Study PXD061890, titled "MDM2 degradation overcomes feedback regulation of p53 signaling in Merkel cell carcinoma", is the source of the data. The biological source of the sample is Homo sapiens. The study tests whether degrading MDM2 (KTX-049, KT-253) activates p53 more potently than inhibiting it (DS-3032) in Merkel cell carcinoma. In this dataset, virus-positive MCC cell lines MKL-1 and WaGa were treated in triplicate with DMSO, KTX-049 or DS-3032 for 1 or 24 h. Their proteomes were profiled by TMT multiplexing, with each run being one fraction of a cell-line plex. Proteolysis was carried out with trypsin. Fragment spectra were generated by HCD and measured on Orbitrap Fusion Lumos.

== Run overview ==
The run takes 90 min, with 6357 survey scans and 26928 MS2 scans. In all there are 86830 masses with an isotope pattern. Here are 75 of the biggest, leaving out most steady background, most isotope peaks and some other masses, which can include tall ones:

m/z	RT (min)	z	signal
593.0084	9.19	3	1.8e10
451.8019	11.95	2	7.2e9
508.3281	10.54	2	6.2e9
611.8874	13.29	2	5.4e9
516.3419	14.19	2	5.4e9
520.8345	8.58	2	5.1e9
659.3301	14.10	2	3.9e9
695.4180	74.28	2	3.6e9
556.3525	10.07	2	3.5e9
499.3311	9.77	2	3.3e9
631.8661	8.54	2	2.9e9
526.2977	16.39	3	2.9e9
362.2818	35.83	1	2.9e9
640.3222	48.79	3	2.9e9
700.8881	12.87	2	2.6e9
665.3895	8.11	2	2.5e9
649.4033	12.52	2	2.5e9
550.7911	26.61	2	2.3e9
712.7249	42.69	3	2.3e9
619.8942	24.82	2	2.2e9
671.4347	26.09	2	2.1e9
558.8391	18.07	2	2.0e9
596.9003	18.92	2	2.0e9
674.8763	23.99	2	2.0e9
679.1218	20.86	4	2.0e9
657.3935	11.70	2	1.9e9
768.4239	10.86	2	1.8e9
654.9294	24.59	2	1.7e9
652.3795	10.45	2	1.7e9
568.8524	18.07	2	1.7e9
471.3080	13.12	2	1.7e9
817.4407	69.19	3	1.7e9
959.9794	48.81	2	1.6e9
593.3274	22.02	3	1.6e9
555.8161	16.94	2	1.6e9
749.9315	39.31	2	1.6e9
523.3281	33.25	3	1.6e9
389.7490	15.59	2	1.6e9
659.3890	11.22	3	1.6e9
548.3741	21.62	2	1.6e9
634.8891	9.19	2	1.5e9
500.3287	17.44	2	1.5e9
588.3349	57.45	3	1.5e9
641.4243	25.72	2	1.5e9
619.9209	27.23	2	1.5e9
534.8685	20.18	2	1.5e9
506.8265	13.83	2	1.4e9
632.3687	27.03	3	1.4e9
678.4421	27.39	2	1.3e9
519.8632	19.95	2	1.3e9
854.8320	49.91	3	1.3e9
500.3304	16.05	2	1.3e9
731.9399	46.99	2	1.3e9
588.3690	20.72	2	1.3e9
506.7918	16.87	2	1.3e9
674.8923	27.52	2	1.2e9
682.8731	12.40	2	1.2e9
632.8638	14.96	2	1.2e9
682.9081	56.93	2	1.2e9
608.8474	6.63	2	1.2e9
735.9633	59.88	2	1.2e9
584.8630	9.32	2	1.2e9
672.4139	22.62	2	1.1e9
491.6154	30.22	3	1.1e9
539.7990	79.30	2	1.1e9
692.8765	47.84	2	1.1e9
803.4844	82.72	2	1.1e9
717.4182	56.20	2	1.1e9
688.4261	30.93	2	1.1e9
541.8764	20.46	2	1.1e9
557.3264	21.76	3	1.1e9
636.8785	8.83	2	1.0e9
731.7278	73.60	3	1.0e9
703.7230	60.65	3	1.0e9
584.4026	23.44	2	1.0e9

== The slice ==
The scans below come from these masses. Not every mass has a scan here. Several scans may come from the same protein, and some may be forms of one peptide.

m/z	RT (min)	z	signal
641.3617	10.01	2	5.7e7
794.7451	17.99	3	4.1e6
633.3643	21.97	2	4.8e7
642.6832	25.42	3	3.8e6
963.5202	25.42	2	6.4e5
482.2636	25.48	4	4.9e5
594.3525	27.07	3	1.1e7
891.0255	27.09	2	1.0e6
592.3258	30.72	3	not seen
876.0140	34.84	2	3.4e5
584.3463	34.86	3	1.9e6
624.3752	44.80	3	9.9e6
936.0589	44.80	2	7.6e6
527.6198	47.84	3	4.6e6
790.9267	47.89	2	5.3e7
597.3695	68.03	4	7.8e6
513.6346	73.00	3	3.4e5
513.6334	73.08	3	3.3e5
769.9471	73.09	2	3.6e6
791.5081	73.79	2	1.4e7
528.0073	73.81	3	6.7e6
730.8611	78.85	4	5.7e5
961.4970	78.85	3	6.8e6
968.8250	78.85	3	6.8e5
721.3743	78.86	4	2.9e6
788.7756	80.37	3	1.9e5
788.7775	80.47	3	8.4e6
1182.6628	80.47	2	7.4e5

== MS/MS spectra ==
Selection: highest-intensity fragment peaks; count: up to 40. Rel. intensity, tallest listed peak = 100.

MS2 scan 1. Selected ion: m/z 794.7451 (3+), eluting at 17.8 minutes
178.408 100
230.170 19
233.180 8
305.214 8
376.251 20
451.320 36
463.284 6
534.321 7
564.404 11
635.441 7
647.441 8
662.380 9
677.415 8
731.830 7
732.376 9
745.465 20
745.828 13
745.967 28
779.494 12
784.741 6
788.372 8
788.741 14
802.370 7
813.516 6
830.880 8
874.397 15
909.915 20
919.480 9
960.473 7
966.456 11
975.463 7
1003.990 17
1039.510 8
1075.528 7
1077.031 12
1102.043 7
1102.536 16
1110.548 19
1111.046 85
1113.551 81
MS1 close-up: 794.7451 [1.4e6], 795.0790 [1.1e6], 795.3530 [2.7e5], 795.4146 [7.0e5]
Best match: unknown

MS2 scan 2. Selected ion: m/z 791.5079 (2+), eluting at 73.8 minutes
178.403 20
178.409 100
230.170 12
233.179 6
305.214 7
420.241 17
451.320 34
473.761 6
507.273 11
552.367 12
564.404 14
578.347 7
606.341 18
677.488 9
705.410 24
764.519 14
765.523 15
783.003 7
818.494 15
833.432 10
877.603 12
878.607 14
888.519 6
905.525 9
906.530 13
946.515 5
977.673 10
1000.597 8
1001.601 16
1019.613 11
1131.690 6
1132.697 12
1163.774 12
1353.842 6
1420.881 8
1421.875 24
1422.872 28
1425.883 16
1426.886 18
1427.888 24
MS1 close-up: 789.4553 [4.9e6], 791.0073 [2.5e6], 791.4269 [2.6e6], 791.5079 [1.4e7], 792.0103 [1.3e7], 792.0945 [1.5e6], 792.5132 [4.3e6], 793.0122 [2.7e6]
Best match: [TMTpro]-DSVVLSLLK[TMTpro] (prob. 99%)
Interpreted peaks: y1 = 451.320; y2 = 564.404; y3 = 677.488; y4 = 764.519; y5 = 877.603; b1 = 420.241; b2 = 507.273; b3 = 606.341; b4 = 705.410; b5 = 818.494; b6 = 905.525; b8 = 1131.690; b7-18 = 1000.597; a3 = 578.347; tag ion = 305.214

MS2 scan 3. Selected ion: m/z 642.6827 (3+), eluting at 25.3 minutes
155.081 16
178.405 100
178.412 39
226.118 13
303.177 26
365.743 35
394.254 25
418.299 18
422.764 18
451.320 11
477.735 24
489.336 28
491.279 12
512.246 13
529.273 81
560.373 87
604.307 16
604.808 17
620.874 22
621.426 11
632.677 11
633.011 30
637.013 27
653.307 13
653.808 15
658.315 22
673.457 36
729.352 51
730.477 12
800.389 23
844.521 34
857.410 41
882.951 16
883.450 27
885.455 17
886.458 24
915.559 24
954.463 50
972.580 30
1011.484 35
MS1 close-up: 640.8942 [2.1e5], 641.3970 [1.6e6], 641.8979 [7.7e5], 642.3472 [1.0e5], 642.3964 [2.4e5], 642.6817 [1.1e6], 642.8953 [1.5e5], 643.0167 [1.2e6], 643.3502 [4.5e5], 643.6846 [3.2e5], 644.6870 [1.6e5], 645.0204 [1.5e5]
Best match: [TMTpro]-LAALGGGAGPGAAEPEQR (prob. 99%)
Interpreted peaks: y2 = 303.177; y4 = 529.273; y5 = 658.315; y6 = 729.352; y7 = 800.389; y8 = 857.410; y9 = 954.463; y9^2 = 477.735; y10 = 1011.484; b1 = 418.299; b2 = 489.336; b3 = 560.373; b4 = 673.457; b5 = 730.477; b7 = 844.521; b8 = 915.559; b9 = 972.580; y4-17 = 512.246; precursor-17^3 = 637.013; internal GP = 155.081; internal AGP = 226.118

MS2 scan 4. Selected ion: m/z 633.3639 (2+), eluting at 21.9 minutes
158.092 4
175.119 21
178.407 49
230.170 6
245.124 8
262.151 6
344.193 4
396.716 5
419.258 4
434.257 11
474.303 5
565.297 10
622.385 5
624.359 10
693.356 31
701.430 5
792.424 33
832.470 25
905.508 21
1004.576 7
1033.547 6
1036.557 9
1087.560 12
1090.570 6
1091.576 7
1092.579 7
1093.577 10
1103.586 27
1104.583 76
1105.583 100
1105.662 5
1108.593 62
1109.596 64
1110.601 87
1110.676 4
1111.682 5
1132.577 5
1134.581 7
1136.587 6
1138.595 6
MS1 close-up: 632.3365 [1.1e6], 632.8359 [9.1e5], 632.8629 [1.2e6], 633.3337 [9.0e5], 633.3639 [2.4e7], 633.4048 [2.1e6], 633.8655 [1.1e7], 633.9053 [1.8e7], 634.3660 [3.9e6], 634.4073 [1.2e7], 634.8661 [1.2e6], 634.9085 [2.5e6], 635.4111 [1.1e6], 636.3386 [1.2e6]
Best match: [TMTpro]-EMQVLVSR (prob. 99%)
Interpreted peaks: y1 = 175.119; y2 = 262.151; y4 = 474.303; y6 = 701.430; y7 = 832.470; b1 = 434.257; b2 = 565.297; b3 = 693.356; b4 = 792.424; b5 = 905.508; b6 = 1004.576; y1-17 = 158.092; y2-17 = 245.124; y3-17 = 344.193; precursor-18^2 = 624.359

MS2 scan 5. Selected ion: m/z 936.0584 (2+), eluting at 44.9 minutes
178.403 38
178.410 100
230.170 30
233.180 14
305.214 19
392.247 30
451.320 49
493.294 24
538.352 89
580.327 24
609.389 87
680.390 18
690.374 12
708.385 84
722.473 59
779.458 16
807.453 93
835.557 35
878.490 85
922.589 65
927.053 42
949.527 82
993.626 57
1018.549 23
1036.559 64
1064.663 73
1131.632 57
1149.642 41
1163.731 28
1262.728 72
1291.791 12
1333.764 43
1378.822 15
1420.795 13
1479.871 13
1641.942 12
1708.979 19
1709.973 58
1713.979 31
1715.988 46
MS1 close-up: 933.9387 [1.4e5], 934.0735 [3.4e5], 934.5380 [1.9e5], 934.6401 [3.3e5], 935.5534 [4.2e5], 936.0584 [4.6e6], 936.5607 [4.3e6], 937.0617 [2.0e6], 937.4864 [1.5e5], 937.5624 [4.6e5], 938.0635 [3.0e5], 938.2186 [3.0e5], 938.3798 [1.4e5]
Best match: [TMTpro]-STSQVAASLLASK[TMTpro] (prob. 99%)
Interpreted peaks: y1 = 451.320; y2 = 538.352; y3 = 609.389; y4 = 722.473; y5 = 835.557; y6 = 922.589; y7 = 993.626; y8 = 1064.663; y9 = 1163.731; y10 = 1291.791; y11 = 1378.822; y12 = 1479.871; b1 = 392.247; b2 = 493.294; b3 = 580.327; b4 = 708.385; b5 = 807.453; b6 = 878.490; b7 = 949.527; b8 = 1036.559; b9 = 1149.642; b10 = 1262.728; b11 = 1333.764; b12 = 1420.795; b4-18 = 690.374; b8-18 = 1018.549; b9-18 = 1131.632; a4 = 680.390; a5 = 779.458; precursor-18^2 = 927.053; tag ion = 305.214

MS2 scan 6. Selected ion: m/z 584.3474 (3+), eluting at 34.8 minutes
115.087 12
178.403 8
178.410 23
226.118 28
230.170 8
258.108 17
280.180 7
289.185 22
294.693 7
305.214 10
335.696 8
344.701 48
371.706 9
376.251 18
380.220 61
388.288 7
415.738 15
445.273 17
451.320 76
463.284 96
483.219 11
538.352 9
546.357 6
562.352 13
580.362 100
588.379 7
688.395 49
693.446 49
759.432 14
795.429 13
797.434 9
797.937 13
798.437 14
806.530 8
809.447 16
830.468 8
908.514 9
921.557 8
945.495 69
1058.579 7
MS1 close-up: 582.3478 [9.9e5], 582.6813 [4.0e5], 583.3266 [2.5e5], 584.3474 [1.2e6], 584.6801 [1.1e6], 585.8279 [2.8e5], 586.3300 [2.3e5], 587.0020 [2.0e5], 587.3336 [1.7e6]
Best match: [TMTpro]-ASPQAADLLEK[TMTpro] (prob. 99%)
Interpreted peaks: y1 = 451.320; y2 = 580.362; y3 = 693.446; y4 = 806.530; y5 = 921.557; b1 = 376.251; b2 = 463.284; b4 = 688.395; b5 = 759.432; b6 = 830.468; b7 = 945.495; b8 = 1058.579; y2-18 = 562.352; b2-18 = 445.273; internal PQ = 226.118; internal AAD = 258.108; internal PQAAD = 483.219; tag ion = 305.214

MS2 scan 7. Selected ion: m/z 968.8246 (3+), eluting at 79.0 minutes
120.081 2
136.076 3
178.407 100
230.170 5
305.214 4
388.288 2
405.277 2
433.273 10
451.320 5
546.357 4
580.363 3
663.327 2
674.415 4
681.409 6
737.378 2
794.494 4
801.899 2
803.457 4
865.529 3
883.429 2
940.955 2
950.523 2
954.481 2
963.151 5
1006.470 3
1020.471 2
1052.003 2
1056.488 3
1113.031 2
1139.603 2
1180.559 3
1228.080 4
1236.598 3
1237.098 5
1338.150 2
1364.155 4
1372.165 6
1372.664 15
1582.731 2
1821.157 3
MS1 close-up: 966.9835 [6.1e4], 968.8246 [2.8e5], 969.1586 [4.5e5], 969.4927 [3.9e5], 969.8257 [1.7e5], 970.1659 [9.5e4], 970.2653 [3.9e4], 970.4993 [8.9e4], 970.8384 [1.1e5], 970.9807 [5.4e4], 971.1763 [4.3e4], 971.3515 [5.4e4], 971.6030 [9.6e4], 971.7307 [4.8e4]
Best match: [TMTpro]-QLQEFSTAIEEYNC[Carbamidomethyl]ALTEK[TMTpro] with a sodium ion in place of a proton (+21.982 Da); the site is not settled (prob. 90%)
Interpreted peaks: y1 = 451.320; y2 = 580.363; y3 = 681.409; y4 = 794.494; y5 = 865.529; y7 = 1139.603; y10 = 1582.731; y18^2 = 1236.598; b1 = 433.273; b2 = 546.357; b3 = 674.415; b4 = 803.457; b5 = 950.523; y18-17^2 = 1228.080; a1 = 405.277; precursor-17^3 = 963.151; immonium F = 120.081; immonium Y = 136.076; tag ion = 305.214; y18^2+i = 1237.098

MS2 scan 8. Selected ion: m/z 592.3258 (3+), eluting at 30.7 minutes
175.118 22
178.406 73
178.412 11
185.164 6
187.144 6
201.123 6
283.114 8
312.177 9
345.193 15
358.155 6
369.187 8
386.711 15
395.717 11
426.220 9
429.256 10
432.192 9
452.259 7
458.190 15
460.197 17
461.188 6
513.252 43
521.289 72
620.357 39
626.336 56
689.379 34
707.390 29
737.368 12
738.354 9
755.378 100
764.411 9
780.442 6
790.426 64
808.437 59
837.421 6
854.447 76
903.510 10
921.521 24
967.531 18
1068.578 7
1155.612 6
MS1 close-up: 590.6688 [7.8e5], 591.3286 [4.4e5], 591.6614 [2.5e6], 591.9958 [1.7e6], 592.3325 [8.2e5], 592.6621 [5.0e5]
Best match: [TMTpro]-TDVSTLVELSNHR (prob. 99%)
Interpreted peaks: y1 = 175.118; y2 = 312.177; y3 = 426.220; y4 = 513.252; y5 = 626.336; y6 = 755.378; y7 = 854.447; y8 = 967.531; y9 = 1068.578; y10 = 1155.612; b2 = 521.289; b3 = 620.357; b4 = 707.390; b5 = 808.437; b6 = 921.521; y6-18 = 737.368; y6-17 = 738.354; y6-18^2 = 369.187; y7-17 = 837.421; b4-18 = 689.379; b5-18 = 790.426; b6-18 = 903.510; a5 = 780.442; internal LS = 201.123

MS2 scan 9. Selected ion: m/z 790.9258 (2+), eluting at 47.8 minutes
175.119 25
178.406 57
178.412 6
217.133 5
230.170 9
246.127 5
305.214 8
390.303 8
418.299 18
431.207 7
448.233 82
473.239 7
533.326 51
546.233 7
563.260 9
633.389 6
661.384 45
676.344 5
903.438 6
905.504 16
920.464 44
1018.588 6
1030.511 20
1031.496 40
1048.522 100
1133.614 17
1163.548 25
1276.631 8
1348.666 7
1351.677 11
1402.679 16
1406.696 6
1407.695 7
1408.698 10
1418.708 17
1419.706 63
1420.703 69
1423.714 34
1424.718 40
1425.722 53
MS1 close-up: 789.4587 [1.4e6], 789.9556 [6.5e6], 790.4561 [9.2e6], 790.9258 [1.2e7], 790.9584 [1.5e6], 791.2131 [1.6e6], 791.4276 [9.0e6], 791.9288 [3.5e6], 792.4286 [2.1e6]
Best match: [TMTpro]-LDQPFIDC[Carbamidomethyl]IR (prob. 99%)
Interpreted peaks: y1 = 175.119; y3 = 448.233; y4 = 563.260; y5 = 676.344; y7 = 920.464; y8 = 1048.522; y9 = 1163.548; b1 = 418.299; b2 = 533.326; b3 = 661.384; b5 = 905.504; b6 = 1018.588; b7 = 1133.614; y3-17 = 431.207; y4-17 = 546.233; y7-17 = 903.438; y8-18 = 1030.511; y8-17 = 1031.496; a1 = 390.303; a3 = 633.389; internal PFID = 473.239; tag ion = 305.214

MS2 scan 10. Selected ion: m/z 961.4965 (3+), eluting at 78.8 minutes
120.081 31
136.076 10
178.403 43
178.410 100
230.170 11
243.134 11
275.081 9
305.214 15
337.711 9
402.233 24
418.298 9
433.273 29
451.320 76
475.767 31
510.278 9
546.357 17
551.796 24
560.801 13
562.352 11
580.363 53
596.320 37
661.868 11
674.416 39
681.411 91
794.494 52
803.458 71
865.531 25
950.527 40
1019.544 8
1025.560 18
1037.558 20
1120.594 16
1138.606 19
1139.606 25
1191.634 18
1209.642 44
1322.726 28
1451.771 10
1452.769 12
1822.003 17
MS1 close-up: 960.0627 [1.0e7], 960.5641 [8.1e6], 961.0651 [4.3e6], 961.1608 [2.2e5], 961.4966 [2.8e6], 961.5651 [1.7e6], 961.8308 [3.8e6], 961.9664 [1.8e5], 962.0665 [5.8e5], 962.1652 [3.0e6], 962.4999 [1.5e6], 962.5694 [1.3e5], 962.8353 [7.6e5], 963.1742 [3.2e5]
Compared with scan 7, this peptide measures about 21.98 Da lighter. Shared peaks include scan 7's b4, b5, y1, y2, y3, y4, y5 and y7.
Best match: [TMTpro]-QLQEFSTAIEEYNC[Carbamidomethyl]ALTEK[TMTpro] (prob. 99%)
Interpreted peaks: y1 = 451.320; y2 = 580.363; y3 = 681.411; y4 = 794.494; y5 = 865.531; y6 = 1025.560; y7 = 1139.606; b1 = 433.273; b2 = 546.357; b3 = 674.416; b4 = 803.458; b5 = 950.527; b6 = 1037.558; b7 = 1138.606; b8 = 1209.642; b9 = 1322.726; b10 = 1451.771; y2-18 = 562.352; b6-18 = 1019.544; b7-18 = 1120.594; b8-18 = 1191.634; internal IE = 243.134; internal NC[Carbamidomethyl] = 275.081; immonium F = 120.081; immonium Y = 136.076; tag ion = 305.214; b10+i = 1452.769

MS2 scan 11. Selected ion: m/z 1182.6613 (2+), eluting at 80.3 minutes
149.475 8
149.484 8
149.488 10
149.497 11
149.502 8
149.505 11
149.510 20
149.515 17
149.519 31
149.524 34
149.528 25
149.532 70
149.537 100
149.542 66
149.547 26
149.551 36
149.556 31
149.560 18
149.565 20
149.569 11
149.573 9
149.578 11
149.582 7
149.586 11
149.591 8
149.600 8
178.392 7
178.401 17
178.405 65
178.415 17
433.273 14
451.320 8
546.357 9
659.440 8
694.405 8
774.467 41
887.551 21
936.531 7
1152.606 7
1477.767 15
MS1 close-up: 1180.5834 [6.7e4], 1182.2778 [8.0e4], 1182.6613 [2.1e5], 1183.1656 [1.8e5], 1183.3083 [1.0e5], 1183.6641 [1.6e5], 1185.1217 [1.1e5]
Best match: [TMTpro]-QLLDLPLDTDLENEK[TMTpro] (prob. 99%)
Interpreted peaks: y1 = 451.320; y3 = 694.405; y5 = 936.531; y7 = 1152.606; y10 = 1477.767; b1 = 433.273; b2 = 546.357; b3 = 659.440; b4 = 774.467; b5 = 887.551

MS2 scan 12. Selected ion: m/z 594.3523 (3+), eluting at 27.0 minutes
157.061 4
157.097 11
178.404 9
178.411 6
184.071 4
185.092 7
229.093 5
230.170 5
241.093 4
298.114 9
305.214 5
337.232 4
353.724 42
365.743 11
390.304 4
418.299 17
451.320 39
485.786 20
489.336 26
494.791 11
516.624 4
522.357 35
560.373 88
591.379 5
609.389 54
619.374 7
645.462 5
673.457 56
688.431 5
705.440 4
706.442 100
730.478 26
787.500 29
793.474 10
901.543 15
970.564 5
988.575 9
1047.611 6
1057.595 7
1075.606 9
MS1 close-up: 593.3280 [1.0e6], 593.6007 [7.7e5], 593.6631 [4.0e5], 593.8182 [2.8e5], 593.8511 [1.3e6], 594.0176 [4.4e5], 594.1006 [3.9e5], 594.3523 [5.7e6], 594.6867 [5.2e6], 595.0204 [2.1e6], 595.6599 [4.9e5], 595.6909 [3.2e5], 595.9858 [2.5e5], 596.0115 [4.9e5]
Best match: [TMTpro]-LAALGGNSSPSAK[TMTpro] (prob. 99%)
Interpreted peaks: y1 = 451.320; y2 = 522.357; y3 = 609.389; y4 = 706.442; y4^2 = 353.724; y5 = 793.474; b1 = 418.299; b2 = 489.336; b3 = 560.373; b4 = 673.457; b5 = 730.478; b6 = 787.500; b7 = 901.543; b8 = 988.575; b9 = 1075.606; y3-18 = 591.379; y4-18 = 688.431; b8-18 = 970.564; b9-18 = 1057.595; a1 = 390.304; a4 = 645.462; a9 = 1047.611; internal SP-28 = 157.097; internal SP = 185.092; internal GGN = 229.093; tag ion = 305.214

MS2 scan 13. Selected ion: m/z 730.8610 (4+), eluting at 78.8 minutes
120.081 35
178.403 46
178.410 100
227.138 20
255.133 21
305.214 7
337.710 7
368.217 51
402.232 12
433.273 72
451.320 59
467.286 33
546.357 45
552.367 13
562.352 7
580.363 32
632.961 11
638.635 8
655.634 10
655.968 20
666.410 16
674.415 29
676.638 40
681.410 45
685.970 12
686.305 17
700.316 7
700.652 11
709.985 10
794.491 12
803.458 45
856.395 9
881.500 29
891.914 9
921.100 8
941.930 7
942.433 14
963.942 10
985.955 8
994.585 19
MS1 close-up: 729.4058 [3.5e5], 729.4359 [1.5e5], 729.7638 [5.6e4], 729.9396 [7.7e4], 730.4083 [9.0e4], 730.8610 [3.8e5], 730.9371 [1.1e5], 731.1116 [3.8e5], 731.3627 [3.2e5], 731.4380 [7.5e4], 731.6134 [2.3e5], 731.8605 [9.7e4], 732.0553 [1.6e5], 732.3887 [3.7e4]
Relative to scan 10, the neutral mass is about 37.95 Da heavier. The peaks in common include that scan's b1, b2, b3, b4, y1, y2, y3 and y4.
Best match: [TMTpro]-QLQEFSTAIEEYNC[Carbamidomethyl]ALTEK[TMTpro] + a calcium ion in place of two protons (+37.947 Da) (site open) (prob. 90%)
Interpreted peaks: y1 = 451.320; y2 = 580.363; y3 = 681.410; y4 = 794.491; y11^2 = 856.395; y12^2 = 891.914; y13^2 = 942.433; y14^2 = 985.955; b1 = 433.273; b2 = 546.357; b3 = 674.415; b4 = 803.458; y2-18 = 562.352; immonium F = 120.081; tag ion = 305.214

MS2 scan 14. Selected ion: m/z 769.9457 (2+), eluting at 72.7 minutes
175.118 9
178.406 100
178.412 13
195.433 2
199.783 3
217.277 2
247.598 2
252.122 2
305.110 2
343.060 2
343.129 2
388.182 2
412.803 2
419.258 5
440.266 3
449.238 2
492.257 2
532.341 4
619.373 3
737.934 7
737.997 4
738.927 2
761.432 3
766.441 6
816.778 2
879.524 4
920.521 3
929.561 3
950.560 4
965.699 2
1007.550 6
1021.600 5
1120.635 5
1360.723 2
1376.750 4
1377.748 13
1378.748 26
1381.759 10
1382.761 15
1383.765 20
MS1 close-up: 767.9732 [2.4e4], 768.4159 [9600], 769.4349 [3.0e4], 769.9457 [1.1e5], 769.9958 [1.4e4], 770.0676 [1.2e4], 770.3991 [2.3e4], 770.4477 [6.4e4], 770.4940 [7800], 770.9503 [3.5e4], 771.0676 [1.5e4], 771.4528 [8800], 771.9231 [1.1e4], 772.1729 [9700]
Best match: [TMTpro]-NLSFIAALTER (prob. 99%)
Interpreted peaks: y1 = 175.118; y8 = 920.521; y9 = 1007.550; y10 = 1120.635; b1 = 419.258; b2 = 532.341; b3 = 619.373; b4 = 766.441; b5 = 879.524; b6 = 950.560; b7 = 1021.600; y3-17 = 388.182; precursor-17^2 = 761.432

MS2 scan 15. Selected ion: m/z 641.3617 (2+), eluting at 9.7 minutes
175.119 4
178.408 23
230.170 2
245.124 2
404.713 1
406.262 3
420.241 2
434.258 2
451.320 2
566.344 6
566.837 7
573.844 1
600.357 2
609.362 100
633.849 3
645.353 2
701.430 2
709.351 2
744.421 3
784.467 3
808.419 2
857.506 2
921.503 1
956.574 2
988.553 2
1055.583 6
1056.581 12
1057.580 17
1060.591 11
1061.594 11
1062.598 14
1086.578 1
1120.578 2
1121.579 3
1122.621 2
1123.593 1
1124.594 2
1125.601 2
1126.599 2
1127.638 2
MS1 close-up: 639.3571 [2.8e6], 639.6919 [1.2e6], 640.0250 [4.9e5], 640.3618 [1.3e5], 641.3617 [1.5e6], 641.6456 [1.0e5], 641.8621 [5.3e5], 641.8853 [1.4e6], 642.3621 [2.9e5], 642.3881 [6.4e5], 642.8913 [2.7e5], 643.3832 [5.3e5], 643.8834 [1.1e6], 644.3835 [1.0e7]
Compared with scan 4, the neutral mass is about 16.00 Da heavier. Recurring here: scan 4's b1, y1 and y6. Moved by the same mass: that scan's b3 to 709.351, b4 to 808.419, b5 to 921.503.
Best match: [TMTpro]-EM[Oxidation]QVLVSR (prob. 90%)
Interpreted peaks: y1 = 175.119; y6 = 701.430; b1 = 434.258; b3 = 709.351; b4 = 808.419; b5 = 921.503; y2-17 = 245.124; y7-64 = 784.467; b3-64 = 645.353; b4-64 = 744.421; b5-64 = 857.506; b6-64 = 956.574; a1 = 406.262; precursor-64^2 = 609.362

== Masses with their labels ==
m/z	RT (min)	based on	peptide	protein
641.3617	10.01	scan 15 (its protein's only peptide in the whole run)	[TMTpro]-EM[Oxidation]QVLVSR	BCL2L1 (rests on one peptide)
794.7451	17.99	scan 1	no label	-
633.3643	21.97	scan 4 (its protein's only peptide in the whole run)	[TMTpro]-EMQVLVSR	BCL2L1 (rests on one peptide)
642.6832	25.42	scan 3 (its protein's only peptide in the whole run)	[TMTpro]-LAALGGGAGPGAAEPEQR	TPRN (rests on one peptide)
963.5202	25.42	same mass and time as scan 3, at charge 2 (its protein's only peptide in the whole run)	[TMTpro]-LAALGGGAGPGAAEPEQR	TPRN (rests on one peptide)
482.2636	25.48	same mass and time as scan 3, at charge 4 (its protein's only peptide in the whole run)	[TMTpro]-LAALGGGAGPGAAEPEQR	TPRN (rests on one peptide)
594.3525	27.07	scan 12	[TMTpro]-LAALGGNSSPSAK[TMTpro]	RPLP2
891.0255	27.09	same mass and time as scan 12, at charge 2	[TMTpro]-LAALGGNSSPSAK[TMTpro]	RPLP2
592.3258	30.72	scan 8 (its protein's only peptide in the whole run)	[TMTpro]-TDVSTLVELSNHR	RND3 (rests on one peptide)
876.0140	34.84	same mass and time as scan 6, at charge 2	[TMTpro]-ASPQAADLLEK[TMTpro]	MAPK13
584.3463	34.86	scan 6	[TMTpro]-ASPQAADLLEK[TMTpro]	MAPK13
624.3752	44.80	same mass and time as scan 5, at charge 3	[TMTpro]-STSQVAASLLASK[TMTpro]	CDKN2AIP
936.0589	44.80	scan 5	[TMTpro]-STSQVAASLLASK[TMTpro]	CDKN2AIP
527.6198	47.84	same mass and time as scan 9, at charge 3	[TMTpro]-LDQPFIDC[Carbamidomethyl]IR	PREPL
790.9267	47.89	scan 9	[TMTpro]-LDQPFIDC[Carbamidomethyl]IR	PREPL
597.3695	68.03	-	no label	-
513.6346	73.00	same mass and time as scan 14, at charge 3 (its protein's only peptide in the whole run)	[TMTpro]-NLSFIAALTER	PPP1R3E (rests on one peptide)
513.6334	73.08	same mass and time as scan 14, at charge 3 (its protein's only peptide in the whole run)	[TMTpro]-NLSFIAALTER	PPP1R3E (rests on one peptide)
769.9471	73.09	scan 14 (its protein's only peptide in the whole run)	[TMTpro]-NLSFIAALTER	PPP1R3E (rests on one peptide)
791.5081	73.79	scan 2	[TMTpro]-DSVVLSLLK[TMTpro]	ZW10
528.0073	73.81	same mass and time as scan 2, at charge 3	[TMTpro]-DSVVLSLLK[TMTpro]	ZW10
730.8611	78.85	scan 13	[TMTpro]-QLQEFSTAIEEYNC[Carbamidomethyl]ALTEK[TMTpro] and a calcium ion in place of two protons (+37.947 Da), position not fixed by the fragments	ZW10
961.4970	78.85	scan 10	[TMTpro]-QLQEFSTAIEEYNC[Carbamidomethyl]ALTEK[TMTpro]	ZW10
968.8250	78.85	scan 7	[TMTpro]-QLQEFSTAIEEYNC[Carbamidomethyl]ALTEK[TMTpro] + a sodium ion in place of a proton (+21.982 Da) (site open)	ZW10
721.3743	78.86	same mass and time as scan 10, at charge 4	[TMTpro]-QLQEFSTAIEEYNC[Carbamidomethyl]ALTEK[TMTpro]	ZW10
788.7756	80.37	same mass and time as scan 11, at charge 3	[TMTpro]-QLLDLPLDTDLENEK[TMTpro]	ZW10
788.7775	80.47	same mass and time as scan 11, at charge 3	[TMTpro]-QLLDLPLDTDLENEK[TMTpro]	ZW10
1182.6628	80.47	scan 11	[TMTpro]-QLLDLPLDTDLENEK[TMTpro]	ZW10

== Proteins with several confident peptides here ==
- Scans 2, 7, 10, 11 and 13: 3 peptides of Centromere/kinetochore protein zw10 homolog (ZW10, O43264). These scans cover residues 102-129 and 306-320 of its 779 residues.